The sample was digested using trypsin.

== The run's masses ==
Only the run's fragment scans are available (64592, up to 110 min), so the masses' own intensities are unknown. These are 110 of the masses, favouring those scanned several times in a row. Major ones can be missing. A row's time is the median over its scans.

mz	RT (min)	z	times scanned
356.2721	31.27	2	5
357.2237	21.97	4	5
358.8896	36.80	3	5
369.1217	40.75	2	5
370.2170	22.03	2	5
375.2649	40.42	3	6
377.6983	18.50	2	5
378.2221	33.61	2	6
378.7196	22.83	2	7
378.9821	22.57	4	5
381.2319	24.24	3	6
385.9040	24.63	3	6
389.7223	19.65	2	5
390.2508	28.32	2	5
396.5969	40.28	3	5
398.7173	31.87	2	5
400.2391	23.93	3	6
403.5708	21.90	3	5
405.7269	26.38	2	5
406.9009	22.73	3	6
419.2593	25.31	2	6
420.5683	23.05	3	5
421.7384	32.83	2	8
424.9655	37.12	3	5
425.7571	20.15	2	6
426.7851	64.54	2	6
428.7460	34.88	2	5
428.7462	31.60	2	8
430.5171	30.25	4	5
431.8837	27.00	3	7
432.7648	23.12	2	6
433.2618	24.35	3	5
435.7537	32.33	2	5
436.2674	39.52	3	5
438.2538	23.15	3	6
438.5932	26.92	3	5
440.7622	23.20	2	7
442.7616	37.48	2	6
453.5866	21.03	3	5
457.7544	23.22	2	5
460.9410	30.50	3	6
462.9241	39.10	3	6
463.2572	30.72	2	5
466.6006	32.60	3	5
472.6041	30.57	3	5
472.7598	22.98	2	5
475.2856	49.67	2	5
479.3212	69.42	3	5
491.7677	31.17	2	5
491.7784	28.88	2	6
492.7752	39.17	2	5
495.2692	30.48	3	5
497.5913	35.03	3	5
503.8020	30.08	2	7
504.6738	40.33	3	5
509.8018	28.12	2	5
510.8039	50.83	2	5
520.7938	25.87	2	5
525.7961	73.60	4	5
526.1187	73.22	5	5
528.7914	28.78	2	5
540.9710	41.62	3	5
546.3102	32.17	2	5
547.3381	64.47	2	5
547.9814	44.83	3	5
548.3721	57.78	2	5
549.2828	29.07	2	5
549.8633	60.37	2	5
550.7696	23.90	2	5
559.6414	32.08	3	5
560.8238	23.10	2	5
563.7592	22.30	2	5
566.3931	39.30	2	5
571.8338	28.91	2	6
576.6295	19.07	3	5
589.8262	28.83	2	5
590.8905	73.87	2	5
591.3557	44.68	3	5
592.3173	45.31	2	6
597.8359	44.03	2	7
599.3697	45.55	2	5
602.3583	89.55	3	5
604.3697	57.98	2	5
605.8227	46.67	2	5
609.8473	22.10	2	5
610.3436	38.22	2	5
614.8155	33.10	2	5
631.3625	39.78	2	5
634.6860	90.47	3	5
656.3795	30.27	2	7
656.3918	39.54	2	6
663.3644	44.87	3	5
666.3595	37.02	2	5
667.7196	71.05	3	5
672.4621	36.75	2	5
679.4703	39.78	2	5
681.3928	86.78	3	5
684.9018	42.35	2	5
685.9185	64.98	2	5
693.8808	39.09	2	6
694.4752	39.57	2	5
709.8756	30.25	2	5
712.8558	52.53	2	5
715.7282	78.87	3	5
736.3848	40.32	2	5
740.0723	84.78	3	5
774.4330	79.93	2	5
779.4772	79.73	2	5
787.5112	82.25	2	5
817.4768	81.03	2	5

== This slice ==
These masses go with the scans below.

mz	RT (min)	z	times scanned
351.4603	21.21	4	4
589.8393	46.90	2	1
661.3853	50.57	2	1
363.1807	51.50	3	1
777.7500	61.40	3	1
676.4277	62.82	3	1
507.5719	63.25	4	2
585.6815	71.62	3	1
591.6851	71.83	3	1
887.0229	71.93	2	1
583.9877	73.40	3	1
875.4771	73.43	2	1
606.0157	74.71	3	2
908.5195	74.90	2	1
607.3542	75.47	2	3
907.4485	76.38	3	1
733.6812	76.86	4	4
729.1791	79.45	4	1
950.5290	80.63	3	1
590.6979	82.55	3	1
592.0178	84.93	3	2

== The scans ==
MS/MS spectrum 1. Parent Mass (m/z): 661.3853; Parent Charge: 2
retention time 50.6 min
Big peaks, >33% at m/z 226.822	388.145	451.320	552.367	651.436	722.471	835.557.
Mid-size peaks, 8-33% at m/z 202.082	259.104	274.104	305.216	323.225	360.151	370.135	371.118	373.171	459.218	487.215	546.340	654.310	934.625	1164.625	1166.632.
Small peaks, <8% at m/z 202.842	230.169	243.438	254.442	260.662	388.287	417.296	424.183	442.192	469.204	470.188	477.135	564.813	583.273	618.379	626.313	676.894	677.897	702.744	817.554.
Proposed peptide: NSGEVLAVTK[TMTpro], 0.99
Marked peaks: 202.082 b2; 259.104 b3; 274.104 internal SGE; 305.216 tag ion; 360.151 a4; 370.135 b4-H2O; 371.118 b4-NH3; 373.171 internal SGEV; 388.145 b4; 451.320 y1; 459.218 a5; 469.204 b5-H2O; 470.188 b5-NH3; 487.215 b5; 552.367 y2; 583.273 b6-NH3; 651.436 y3; 654.310 b7-NH3; 722.471 y4; 817.554 y5-H2O; 835.557 y5; 934.625 y6

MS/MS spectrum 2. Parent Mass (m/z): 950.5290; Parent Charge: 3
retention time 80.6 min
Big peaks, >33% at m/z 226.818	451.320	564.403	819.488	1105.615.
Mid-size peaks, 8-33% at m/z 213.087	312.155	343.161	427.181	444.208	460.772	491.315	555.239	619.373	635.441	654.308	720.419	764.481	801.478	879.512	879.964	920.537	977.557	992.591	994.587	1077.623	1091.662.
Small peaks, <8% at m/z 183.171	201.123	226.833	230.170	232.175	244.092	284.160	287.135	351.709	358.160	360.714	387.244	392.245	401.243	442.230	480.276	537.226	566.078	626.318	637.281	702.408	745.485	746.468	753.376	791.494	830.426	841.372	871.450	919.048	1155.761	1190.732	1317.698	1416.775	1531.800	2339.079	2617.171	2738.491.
Proposed peptide: [TMTpro]-SVQTVTGQPDVDQVVLDEAIK[TMTpro], 0.99
Marked peaks: 201.123 internal TV; 213.087 internal PD; 244.092 internal DQ; 287.135 internal TGQ; 312.155 internal PDV; 343.161 internal VDQ; 358.160 internal LDE; 392.245 b1; 427.181 internal PDVD; 442.230 internal VDQV; 451.320 y1; 491.315 b2; 555.239 internal PDVDQ; 564.403 y2; 619.373 b3; 635.441 y3; 654.308 internal PDVDQV; 702.408 b4-H2O; 720.419 b4; 746.468 y4-H2O; 764.481 y4; 791.494 a5; 801.478 b5-H2O; 819.488 b5; 879.512 y5; 920.537 b6; 977.557 b7; 992.591 y6; 1077.623 a8; 1091.662 y7; 1105.615 b8; 1190.732 y8; 1317.698 b10; 1416.775 b11; 1531.800 b12

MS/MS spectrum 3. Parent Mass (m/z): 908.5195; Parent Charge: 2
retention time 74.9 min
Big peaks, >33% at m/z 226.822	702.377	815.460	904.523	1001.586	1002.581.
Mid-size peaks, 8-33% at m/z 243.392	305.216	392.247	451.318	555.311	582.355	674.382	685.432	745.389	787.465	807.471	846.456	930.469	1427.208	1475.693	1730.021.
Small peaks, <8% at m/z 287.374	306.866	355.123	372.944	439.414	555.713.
Proposed peptide: [TMTpro]-SYFIPPPQMK[TMTpro], 0.99
Marked peaks: 305.216 tag ion; 392.247 b1; 451.318 y1; 555.311 b2; 582.355 y2; 674.382 a3; 702.377 b3; 787.465 a4; 807.471 y4; 815.460 b4; 904.523 y5; 1001.586 y6

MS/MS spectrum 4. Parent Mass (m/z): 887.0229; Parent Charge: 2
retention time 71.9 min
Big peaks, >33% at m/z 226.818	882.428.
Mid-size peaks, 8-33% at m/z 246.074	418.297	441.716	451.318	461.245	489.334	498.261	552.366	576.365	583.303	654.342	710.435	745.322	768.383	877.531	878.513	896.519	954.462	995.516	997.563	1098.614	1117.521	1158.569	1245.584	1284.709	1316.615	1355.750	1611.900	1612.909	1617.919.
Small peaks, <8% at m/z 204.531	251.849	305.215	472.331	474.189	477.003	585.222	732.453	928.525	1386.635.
Proposed peptide: [TMTpro]-IASVTTWGTTK[TMTpro], 0.99
Marked peaks: 305.215 tag ion; 418.297 b1; 451.318 y1; 489.334 b2; 552.366 y2; 576.365 b3; 710.435 y4; 877.531 b6; 878.513 p-NH3(2+); 896.519 y5; 997.563 y6; 1098.614 y7; 1284.709 y9; 1355.750 y10
Probable co-eluting peptide: [TMTpro]-YDANNIYLAAQYTQTYNATR, charge 3, m/z 886.78; its peaks: 461.245 y4; 583.303 b2; 654.342 b3; 768.383 b4; 882.428 b5; 954.462 y8; 995.516 b6; 1117.521 y9; 1158.569 b7; 1245.584 y10; 1316.615 y11

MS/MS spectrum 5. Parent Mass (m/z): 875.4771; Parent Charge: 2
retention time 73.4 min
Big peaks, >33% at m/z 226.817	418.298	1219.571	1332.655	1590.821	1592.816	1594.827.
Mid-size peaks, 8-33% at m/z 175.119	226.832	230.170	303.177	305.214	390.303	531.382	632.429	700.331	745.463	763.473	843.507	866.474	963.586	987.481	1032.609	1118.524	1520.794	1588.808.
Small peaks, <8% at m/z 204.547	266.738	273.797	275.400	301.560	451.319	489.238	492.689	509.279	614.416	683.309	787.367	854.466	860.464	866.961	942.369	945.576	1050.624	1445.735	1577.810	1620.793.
Proposed peptide: [TMTpro]-LITMISSPNGEQR, 0.50; alternatively [TMTpro]-LITMLSSPNGEQR, 0.50
Marked peaks, taking the likeliest candidate: 175.119 y1; 303.177 y2; 305.214 tag ion; 390.303 a1; 418.298 b1; 489.238 y4; 531.382 b2; 614.416 b3-H2O; 632.429 b3; 683.309 y6-NH3; 700.331 y6; 745.463 b4-H2O; 763.473 b4; 787.367 y7; 866.474 p-H2O(2+); 866.961 p-NH3(2+); 945.576 b6-H2O; 963.586 b6; 987.481 y9; 1032.609 b7-H2O; 1050.624 b7; 1118.524 y10; 1219.571 y11; 1332.655 y12

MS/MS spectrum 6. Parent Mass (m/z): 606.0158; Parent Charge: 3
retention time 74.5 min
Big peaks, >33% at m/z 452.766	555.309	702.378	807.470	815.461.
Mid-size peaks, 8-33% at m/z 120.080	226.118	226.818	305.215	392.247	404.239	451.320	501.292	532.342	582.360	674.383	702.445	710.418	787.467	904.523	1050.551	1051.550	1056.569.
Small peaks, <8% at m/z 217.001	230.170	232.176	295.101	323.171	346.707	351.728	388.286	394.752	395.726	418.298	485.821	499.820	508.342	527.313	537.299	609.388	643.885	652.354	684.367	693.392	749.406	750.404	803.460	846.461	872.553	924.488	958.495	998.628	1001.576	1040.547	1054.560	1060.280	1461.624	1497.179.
The same neutral mass as scan 3, in a different charge state and at about the same time. Recurring here: scan 3's b2, b3, b4, y1, y2, y4, y5 and y6.
Proposed peptide: [TMTpro]-SYFIPPPQMK[TMTpro], 0.99
Marked peaks: 120.080 F immonium; 226.118 internal PQ; 305.215 tag ion; 323.171 internal PPQ; 392.247 b1; 395.726 y4-NH3(2+); 404.239 y4(2+); 451.320 y1; 452.766 y5(2+); 501.292 y6(2+); 527.313 a2; 537.299 b2-H2O; 555.309 b2; 582.360 y2; 674.383 a3; 684.367 b3-H2O; 693.392 y3-NH3; 702.378 b3; 710.418 y3; 787.467 a4; 807.470 y4; 815.461 b4; 904.523 y5; 1001.576 y6

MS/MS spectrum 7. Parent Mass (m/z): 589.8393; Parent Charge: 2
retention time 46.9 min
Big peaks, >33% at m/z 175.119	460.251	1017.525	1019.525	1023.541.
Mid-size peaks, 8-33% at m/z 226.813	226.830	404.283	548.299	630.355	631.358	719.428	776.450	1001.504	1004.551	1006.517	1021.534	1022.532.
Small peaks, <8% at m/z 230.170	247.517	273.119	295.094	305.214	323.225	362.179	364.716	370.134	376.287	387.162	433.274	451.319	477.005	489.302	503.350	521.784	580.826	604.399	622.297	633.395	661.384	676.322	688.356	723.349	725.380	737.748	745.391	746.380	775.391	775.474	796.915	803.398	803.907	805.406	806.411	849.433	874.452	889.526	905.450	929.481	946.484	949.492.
Proposed peptide: [TMTpro]-VVTDGIDR, 0.99
Marked peaks: 175.119 y1; 273.119 y2-NH3; 305.214 tag ion; 376.287 a1; 404.283 b1; 460.251 y4; 503.350 b2; 580.826 p-H2O(2+); 604.399 b3; 676.322 y6; 719.428 b4; 775.391 y7; 776.450 b5; 889.526 b6; 1004.551 b7

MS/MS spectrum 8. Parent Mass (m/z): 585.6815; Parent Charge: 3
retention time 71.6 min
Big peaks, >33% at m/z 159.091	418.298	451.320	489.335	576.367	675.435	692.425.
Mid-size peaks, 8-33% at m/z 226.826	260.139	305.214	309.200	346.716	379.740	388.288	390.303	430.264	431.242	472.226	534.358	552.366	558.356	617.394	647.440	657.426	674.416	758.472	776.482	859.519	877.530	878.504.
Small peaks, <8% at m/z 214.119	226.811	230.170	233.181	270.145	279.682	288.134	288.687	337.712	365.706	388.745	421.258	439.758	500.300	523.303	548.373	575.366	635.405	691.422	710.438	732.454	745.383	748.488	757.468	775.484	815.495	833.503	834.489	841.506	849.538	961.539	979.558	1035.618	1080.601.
Relative to scan 4, the neutral mass is about 18.01 Da lighter. Recurring here: scan 4's b1, b2, b3, b6, y1 and y2. Moved by the same mass: scan 4's y4 to 692.425, y5 to 878.504, y6 to 979.558, y7 to 1080.601.
Proposed peptide: [TMTpro]-IASVTTWGT[Dehydrated]TK[TMTpro], 0.85
Marked peaks: 159.091 W immonium; 260.139 internal TW-CO; 288.134 internal TW; 305.214 tag ion; 309.200 y3-H2O(2+); 337.712 y4-H2O(2+); 346.716 y4(2+); 390.303 a1; 418.298 b1; 431.242 y5-NH3(2+); 439.758 y5(2+); 451.320 y1; 489.335 b2; 534.358 y2-H2O; 548.373 a3; 552.366 y2; 558.356 b3-H2O; 576.367 b3; 617.394 y3-H2O; 635.405 y3; 647.440 a4; 657.426 b4-H2O; 674.416 y4-H2O; 675.435 b4; 692.425 y4; 748.488 a5; 758.472 b5-H2O; 776.482 b5; 849.538 a6; 859.519 b6-H2O; 877.530 b6; 878.504 y5; 961.539 y6-H2O; 979.558 y6; 1080.601 y7

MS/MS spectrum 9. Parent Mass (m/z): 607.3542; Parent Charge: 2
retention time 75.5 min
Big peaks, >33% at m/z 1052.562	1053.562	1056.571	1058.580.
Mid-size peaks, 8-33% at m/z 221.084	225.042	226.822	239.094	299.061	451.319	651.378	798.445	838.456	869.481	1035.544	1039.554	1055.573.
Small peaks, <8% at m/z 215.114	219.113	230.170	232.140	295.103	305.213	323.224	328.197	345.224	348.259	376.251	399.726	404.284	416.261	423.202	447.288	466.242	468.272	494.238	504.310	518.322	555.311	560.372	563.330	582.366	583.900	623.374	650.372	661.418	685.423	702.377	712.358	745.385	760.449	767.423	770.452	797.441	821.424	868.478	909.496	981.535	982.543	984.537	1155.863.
Proposed peptide: [TMTpro]-AAGFFALGR, 0.99
Marked peaks: 215.114 y2-NH3; 232.140 y2; 305.213 tag ion; 328.197 y3-NH3; 345.224 y3; 348.259 a1; 376.251 b1; 416.261 y4; 447.288 b2; 504.310 b3; 563.330 y5; 651.378 b4; 767.423 y7; 770.452 a5; 798.445 b5; 821.424 y8-NH3; 838.456 y8; 869.481 b6

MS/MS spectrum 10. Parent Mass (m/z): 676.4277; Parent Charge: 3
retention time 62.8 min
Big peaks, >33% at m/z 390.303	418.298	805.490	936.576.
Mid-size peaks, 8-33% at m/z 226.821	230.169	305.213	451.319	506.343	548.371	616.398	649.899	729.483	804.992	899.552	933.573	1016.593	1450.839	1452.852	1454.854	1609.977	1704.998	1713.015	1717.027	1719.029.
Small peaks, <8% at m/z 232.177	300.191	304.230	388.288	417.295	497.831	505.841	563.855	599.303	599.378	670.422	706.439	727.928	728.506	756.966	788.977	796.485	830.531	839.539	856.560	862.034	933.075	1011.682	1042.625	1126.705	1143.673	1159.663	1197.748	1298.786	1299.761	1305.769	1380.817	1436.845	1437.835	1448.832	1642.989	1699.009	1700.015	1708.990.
Proposed peptide: [TMTpro]-LPTLTADQK[TMTpro]K[TMTpro], 0.99
Marked peaks: 305.213 tag ion; 390.303 a1; 418.298 b1; 451.319 y1; 497.831 y3-NH3(2+); 506.343 y3(2+); 563.855 y4(2+); 599.303 internal PTLTAD; 599.378 y5(2+); 616.398 b3; 649.899 y6(2+); 670.422 p-H2O(3+); 706.439 y7(2+); 729.483 b4; 756.966 y8(2+); 788.977 b9(2+); 796.485 y9-H2O(2+); 805.490 y9(2+); 830.531 b5; 1011.682 y3; 1016.593 b7; 1126.705 y4; 1197.748 y5; 1298.786 y6; 1609.977 y9

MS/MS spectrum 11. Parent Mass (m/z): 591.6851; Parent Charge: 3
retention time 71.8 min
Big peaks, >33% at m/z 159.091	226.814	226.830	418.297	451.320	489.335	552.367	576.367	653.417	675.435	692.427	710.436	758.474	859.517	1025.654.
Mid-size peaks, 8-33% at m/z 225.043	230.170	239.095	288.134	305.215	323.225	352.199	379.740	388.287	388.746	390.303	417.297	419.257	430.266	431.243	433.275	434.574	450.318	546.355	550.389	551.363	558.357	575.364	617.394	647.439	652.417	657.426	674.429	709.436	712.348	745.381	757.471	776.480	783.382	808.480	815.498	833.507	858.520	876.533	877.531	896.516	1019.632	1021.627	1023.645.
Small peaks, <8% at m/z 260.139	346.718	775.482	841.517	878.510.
Same neutral mass as scan 4, at another charge and at about the same time. Recurring here: that scan's b1, b2, b3, b6, y1, y2, y4 and y5.
Proposed peptide: [TMTpro]-IASVTTWGTTK[TMTpro], 0.99
Marked peaks: 159.091 W immonium; 260.139 internal TW-CO; 288.134 internal TW; 305.215 tag ion; 346.718 y4-H2O(2+); 390.303 a1; 418.297 b1; 451.320 y1; 489.335 b2; 552.367 y2; 558.357 b3-H2O; 576.367 b3; 647.439 a4; 653.417 y3; 657.426 b4-H2O; 675.435 b4; 692.427 y4-H2O; 710.436 y4; 758.474 b5-H2O; 776.480 b5; 859.517 b6-H2O; 877.531 b6; 878.510 y5-H2O; 896.516 y5

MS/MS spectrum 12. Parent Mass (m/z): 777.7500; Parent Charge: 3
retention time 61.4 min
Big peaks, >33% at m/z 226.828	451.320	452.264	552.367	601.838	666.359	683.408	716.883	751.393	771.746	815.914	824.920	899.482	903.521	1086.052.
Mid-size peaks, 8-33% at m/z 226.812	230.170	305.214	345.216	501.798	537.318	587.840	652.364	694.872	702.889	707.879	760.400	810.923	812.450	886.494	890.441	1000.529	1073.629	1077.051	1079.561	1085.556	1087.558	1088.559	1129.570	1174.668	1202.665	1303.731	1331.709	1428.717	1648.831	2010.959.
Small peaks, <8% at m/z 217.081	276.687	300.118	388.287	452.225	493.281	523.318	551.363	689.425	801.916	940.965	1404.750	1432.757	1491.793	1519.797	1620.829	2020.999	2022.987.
Proposed peptide: [TMTpro]-IRDVDVAEETSEMTK[TMTpro], 0.99
Marked peaks: 217.081 internal SE; 276.687 y2(2+); 305.214 tag ion; 345.216 b3(2+); 451.320 y1; 452.264 b5(2+); 493.281 b6-NH3(2+); 501.798 b6(2+); 537.318 b7(2+); 552.367 y2; 601.838 b8(2+); 666.359 b9(2+); 683.408 y3; 689.425 b3; 707.879 b10-H2O(2+); 716.883 b10(2+); 751.393 b11-H2O(2+); 760.400 b11(2+); 771.746 p-H2O(3+); 812.450 y4; 815.914 b12-H2O(2+); 824.920 b12(2+); 886.494 b5-NH3; 890.441 b13(2+); 899.482 y5; 903.521 b5; 940.965 b14(2+); 1000.529 y6; 1073.629 b7; 1129.570 y7; 1174.668 a8; 1202.665 b8; 1331.709 b9; 1428.717 y10; 1432.757 b10; 1491.793 a11; 1519.797 b11; 1620.829 a12; 1648.831 b12

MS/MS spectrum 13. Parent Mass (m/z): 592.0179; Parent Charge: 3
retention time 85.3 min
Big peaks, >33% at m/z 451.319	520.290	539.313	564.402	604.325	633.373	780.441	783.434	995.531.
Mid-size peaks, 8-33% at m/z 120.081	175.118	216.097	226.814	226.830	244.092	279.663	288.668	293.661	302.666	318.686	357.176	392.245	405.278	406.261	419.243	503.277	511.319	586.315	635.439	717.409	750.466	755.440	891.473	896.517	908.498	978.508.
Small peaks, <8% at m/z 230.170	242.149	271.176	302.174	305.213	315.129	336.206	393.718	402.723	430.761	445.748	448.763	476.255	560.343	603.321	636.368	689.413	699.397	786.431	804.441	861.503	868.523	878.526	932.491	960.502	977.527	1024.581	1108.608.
Proposed peptide: [TMTpro]-SFPFIQDAIK[TMTpro], 0.99
Marked peaks: 120.081 F immonium; 216.097 internal QD-CO; 242.149 internal IQ; 244.092 internal QD; 305.213 tag ion; 315.129 internal QDA; 357.176 internal IQD; 392.245 b1; 430.761 y5-H2O(2+); 451.319 y1; 511.319 a2; 539.313 b2; 564.402 y2; 635.439 y3; 636.368 b3; 750.466 y4; 755.440 a4; 783.434 b4; 861.503 y5-NH3; 868.523 a5; 878.526 y5; 896.517 b5; 1024.581 b6

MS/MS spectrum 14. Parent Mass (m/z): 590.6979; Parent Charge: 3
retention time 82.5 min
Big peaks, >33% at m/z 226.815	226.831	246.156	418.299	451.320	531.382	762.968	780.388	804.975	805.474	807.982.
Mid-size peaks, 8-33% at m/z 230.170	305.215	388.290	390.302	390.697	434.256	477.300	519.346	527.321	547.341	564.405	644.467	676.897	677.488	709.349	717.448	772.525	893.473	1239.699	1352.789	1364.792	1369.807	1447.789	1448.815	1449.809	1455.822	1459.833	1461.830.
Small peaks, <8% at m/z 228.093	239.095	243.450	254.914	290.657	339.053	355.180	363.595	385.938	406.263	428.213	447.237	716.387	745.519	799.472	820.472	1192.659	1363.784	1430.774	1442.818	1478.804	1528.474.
Proposed peptide: [TMTpro]-LIGEIFK[TMTpro]DAR, 0.85
Marked peaks: 246.156 y2; 305.215 tag ion; 390.302 a1; 418.299 b1; 527.321 y6(2+); 531.382 b2; 676.897 y9(2+); 717.448 b4; 762.968 b8(2+); 1239.699 y8; 1352.789 y9
Probable co-eluting peptide: [TMTpro]-M[Oxidation]GAEAIQALLK[TMTpro], charge 3, m/z 590.35; its peaks: 451.320 y1; 564.405 y2; 677.488 y3; 709.349 b4; 780.388 b5; 893.473 b6

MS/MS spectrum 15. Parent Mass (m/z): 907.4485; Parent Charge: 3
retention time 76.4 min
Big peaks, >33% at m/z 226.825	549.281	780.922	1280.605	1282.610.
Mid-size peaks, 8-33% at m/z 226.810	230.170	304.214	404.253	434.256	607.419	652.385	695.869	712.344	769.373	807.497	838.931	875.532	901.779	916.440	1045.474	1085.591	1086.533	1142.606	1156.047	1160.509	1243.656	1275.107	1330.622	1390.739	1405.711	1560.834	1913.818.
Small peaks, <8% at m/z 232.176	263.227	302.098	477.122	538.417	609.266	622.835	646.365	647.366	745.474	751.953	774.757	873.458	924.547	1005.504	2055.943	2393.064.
Proposed peptide: [TMTpro]-EDYGFEDGLFTGYDAEK[TMTpro]R, 0.99
Marked peaks: 302.098 internal EDG; 304.214 y2(2+); 404.253 y4(2+); 434.256 b1; 549.281 b2; 607.419 y2; 695.869 y9(2+); 712.344 b3; 769.373 b4; 780.922 y11(2+); 807.497 y4; 901.779 p-NH3(3+); 916.440 b5; 1045.474 b6; 1085.591 y6; 1086.533 y16(2+); 1142.606 y7; 1160.509 b7; 1243.656 y8; 1330.622 b9; 1390.739 y9; 1560.834 y11; 1913.818 b14

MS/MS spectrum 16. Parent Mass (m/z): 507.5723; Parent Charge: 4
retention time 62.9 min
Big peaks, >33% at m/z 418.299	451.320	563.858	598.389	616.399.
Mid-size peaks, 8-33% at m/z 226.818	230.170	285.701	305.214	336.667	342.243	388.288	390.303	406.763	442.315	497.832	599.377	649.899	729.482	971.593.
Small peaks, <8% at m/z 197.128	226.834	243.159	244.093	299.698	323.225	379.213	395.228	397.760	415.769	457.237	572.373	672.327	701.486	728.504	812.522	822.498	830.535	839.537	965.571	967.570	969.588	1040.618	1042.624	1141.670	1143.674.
The same neutral mass as scan 10, at another charge and at about the same time. Shared peaks include scan 10's b1, b3, b4, b5, y1, y4(2+), y5(2+) and y6(2+).
Proposed peptide: [TMTpro]-LPTLTADQK[TMTpro]K[TMTpro], 0.99
Marked peaks: 244.093 internal DQ; 305.214 tag ion; 390.303 a1; 418.299 b1; 442.315 y2(2+); 451.320 y1; 497.832 y3-NH3(2+); 563.858 y4(2+); 598.389 b3-H2O; 599.377 y5(2+); 616.399 b3; 649.899 y6(2+); 701.486 a4; 729.482 b4; 812.522 b5-H2O; 830.535 b5

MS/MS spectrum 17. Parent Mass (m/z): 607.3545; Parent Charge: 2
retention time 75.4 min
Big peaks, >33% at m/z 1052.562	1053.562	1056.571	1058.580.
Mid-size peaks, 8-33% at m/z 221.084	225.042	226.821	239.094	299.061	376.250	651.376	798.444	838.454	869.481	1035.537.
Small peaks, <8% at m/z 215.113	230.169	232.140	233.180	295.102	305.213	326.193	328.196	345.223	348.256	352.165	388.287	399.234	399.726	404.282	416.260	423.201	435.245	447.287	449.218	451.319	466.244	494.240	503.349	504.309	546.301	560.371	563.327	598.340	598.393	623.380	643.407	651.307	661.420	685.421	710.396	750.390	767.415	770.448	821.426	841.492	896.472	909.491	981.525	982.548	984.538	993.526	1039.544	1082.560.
The same precursor as scan 9 and at about the same time. The peaks in common include that scan's b5, b6, y2, y3, y4, y5, y7 and y8.
Proposed peptide: [TMTpro]-AAGFFALGR, 0.99
Marked peaks: 215.113 y2-NH3; 232.140 y2; 305.213 tag ion; 328.196 y3-NH3; 345.223 y3; 348.256 a1; 352.165 internal GFF; 376.250 b1; 399.234 y4-NH3; 416.260 y4; 423.201 internal AGFF; 447.287 b2; 504.309 b3; 546.301 y5-NH3; 563.327 y5; 623.380 a4; 651.376 b4; 710.396 y6; 750.390 y7-NH3; 767.415 y7; 770.448 a5; 798.444 b5; 821.426 y8-NH3; 838.454 y8; 869.481 b6

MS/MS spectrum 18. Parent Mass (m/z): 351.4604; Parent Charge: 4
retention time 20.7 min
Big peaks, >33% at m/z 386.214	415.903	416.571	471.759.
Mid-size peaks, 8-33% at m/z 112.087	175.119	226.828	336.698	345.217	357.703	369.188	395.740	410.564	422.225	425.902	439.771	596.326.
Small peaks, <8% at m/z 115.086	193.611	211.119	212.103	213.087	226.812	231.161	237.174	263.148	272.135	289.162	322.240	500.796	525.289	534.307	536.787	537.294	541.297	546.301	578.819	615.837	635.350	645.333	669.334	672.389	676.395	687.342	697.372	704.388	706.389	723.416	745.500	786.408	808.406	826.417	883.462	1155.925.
Proposed peptide: [TMTpro]-RVQ[Deamidated]TARPNR, 0.99
Marked peaks: 112.087 R-NH3 immonium; 175.119 y1; 193.611 y3(2+); 212.103 internal PN; 231.161 b1(2+); 263.148 y4-NH3(2+); 272.135 y2-NH3; 289.162 y2; 345.217 b3(2+); 357.703 y6(2+); 369.188 y3-NH3; 386.214 y3; 395.740 b4(2+); 422.225 y7(2+); 471.759 y8(2+); 500.796 b6-NH3(2+); 525.289 y4-NH3; 596.326 y5-NH3; 697.372 y6-NH3; 826.417 y7-NH3

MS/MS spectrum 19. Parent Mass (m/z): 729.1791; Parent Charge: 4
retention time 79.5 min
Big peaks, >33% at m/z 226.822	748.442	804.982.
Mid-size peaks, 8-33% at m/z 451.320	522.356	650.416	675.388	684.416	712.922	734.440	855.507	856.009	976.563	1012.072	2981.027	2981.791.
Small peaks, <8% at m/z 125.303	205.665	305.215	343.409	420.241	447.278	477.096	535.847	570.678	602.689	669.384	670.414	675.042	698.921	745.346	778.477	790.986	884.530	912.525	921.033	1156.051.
Proposed peptide: [TMTpro]-K[TMTpro]GYIN[Ammonia-loss]SLGALTGGQALQQAK[TMTpro], 0.70
Marked peaks: 305.215 tag ion; 451.320 y1; 522.356 y2; 535.847 b4(2+); 650.416 y3; 684.416 b7(2+); 712.922 b8(2+); 748.442 b9(2+); 778.477 y4; 804.982 b10(2+); 855.507 b11(2+); 856.009 b11(2+) iso1; 912.525 b13(2+); 976.563 b14(2+); 1012.072 b15(2+)

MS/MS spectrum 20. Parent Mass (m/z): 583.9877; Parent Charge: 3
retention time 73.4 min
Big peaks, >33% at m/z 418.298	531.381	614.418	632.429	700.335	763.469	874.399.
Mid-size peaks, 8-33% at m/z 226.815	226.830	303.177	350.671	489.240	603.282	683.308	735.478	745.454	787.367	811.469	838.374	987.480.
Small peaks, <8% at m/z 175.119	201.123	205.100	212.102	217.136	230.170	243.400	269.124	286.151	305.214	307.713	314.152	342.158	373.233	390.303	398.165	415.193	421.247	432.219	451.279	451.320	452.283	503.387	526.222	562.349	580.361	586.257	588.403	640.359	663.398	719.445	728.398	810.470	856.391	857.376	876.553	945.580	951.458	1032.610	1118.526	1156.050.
Proposed peptide: [TMTpro]-LITMISSPNGEQR, 0.50; alternatively [TMTpro]-LITMLSSPNGEQR, 0.50
Marked peaks, taking the likeliest candidate: 175.119 y1; 201.123 internal IS; 212.102 internal PN; 269.124 internal PNG; 286.151 y2-NH3; 303.177 y2; 305.214 tag ion; 342.158 y6-NH3(2+); 350.671 y6(2+); 390.303 a1; 398.165 internal PNGE; 415.193 y3-NH3; 418.298 b1; 432.219 y3; 489.240 y4; 503.387 a2; 526.222 internal PNGEQ; 531.381 b2; 586.257 y5-NH3; 603.282 y5; 614.418 b3-H2O; 632.429 b3; 683.308 y6-NH3; 700.335 y6; 735.478 a4; 745.454 b4-H2O; 763.469 b4; 787.367 y7; 856.391 y8-H2O; 857.376 y8-NH3; 874.399 y8; 876.553 b5; 945.580 b6-H2O; 987.480 y9; 1032.610 b7-H2O; 1118.526 y10

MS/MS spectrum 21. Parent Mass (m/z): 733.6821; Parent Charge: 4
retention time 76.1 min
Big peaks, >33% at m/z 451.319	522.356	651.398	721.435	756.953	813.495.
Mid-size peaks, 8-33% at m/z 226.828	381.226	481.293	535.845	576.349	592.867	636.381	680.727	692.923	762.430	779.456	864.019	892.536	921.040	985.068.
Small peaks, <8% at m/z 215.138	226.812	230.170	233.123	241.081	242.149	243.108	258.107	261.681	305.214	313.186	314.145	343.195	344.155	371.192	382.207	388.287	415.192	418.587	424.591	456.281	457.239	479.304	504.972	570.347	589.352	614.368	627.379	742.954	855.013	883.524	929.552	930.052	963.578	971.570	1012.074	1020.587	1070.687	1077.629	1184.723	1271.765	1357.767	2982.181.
Proposed peptide: [TMTpro]-K[TMTpro]GYINSLGALTGGQALQQ[Deamidated]AK[TMTpro], 0.99
Marked peaks: 215.138 internal LT; 242.149 internal LQ; 243.108 internal GGQ; 258.107 internal QQ[Deamidated]; 261.681 y2(2+); 305.214 tag ion; 313.186 internal QAL; 314.145 internal GGQA; 343.195 internal GALT; 344.155 internal TGGQ; 371.192 internal LQQ[Deamidated]; 451.319 y1; 479.304 b3(2+); 522.356 y2; 535.845 b4(2+); 592.867 b5(2+); 627.379 b6-H2O(2+); 636.381 b6(2+); 651.398 y3; 692.923 b7(2+); 721.435 b8(2+); 756.953 b9(2+); 762.430 y4-NH3; 779.456 y4; 813.495 b10(2+); 855.013 b11-H2O(2+); 864.019 b11(2+); 883.524 b12-H2O(2+); 892.536 y5; 921.040 b13(2+); 963.578 y6; 985.068 b14(2+); 1012.074 b15-NH3(2+); 1020.587 b15(2+); 1070.687 b4; 1184.723 b5; 1271.765 b6

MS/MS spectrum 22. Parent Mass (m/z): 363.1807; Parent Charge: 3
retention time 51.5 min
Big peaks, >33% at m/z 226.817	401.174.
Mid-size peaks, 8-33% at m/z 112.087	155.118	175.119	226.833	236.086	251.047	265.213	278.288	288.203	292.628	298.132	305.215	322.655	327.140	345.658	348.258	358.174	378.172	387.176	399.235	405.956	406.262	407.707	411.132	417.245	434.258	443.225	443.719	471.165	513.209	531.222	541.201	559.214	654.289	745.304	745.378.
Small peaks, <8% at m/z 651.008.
Proposed peptide: no confident match

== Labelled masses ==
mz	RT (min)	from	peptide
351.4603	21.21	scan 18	[TMTpro]-RVQ[Deamidated]TARPNR
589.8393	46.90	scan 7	[TMTpro]-VVTDGIDR
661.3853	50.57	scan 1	NSGEVLAVTK[TMTpro]
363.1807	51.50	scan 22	unknown
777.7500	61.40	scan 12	[TMTpro]-IRDVDVAEETSEMTK[TMTpro]
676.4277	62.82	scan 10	[TMTpro]-LPTLTADQK[TMTpro]K[TMTpro]
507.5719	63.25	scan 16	[TMTpro]-LPTLTADQK[TMTpro]K[TMTpro]
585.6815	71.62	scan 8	[TMTpro]-IASVTTWGT[Dehydrated]TK[TMTpro]
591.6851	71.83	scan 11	[TMTpro]-IASVTTWGTTK[TMTpro]
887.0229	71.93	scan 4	[TMTpro]-IASVTTWGTTK[TMTpro]
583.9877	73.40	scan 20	[TMTpro]-LITMISSPNGEQR (I or L uncertain)
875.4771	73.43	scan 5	[TMTpro]-LITMISSPNGEQR (I or L uncertain)
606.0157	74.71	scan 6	[TMTpro]-SYFIPPPQMK[TMTpro]
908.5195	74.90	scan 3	[TMTpro]-SYFIPPPQMK[TMTpro]
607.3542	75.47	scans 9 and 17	[TMTpro]-AAGFFALGR
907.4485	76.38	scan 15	[TMTpro]-EDYGFEDGLFTGYDAEK[TMTpro]R
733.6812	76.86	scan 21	[TMTpro]-K[TMTpro]GYINSLGALTGGQALQQ[Deamidated]AK[TMTpro]
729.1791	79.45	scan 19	[TMTpro]-K[TMTpro]GYIN[Ammonia-loss]SLGALTGGQALQQAK[TMTpro] (uncertain)
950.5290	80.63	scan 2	[TMTpro]-SVQTVTGQPDVDQVVLDEAIK[TMTpro]
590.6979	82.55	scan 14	[TMTpro]-LIGEIFK[TMTpro]DAR
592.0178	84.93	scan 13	[TMTpro]-SFPFIQDAIK[TMTpro]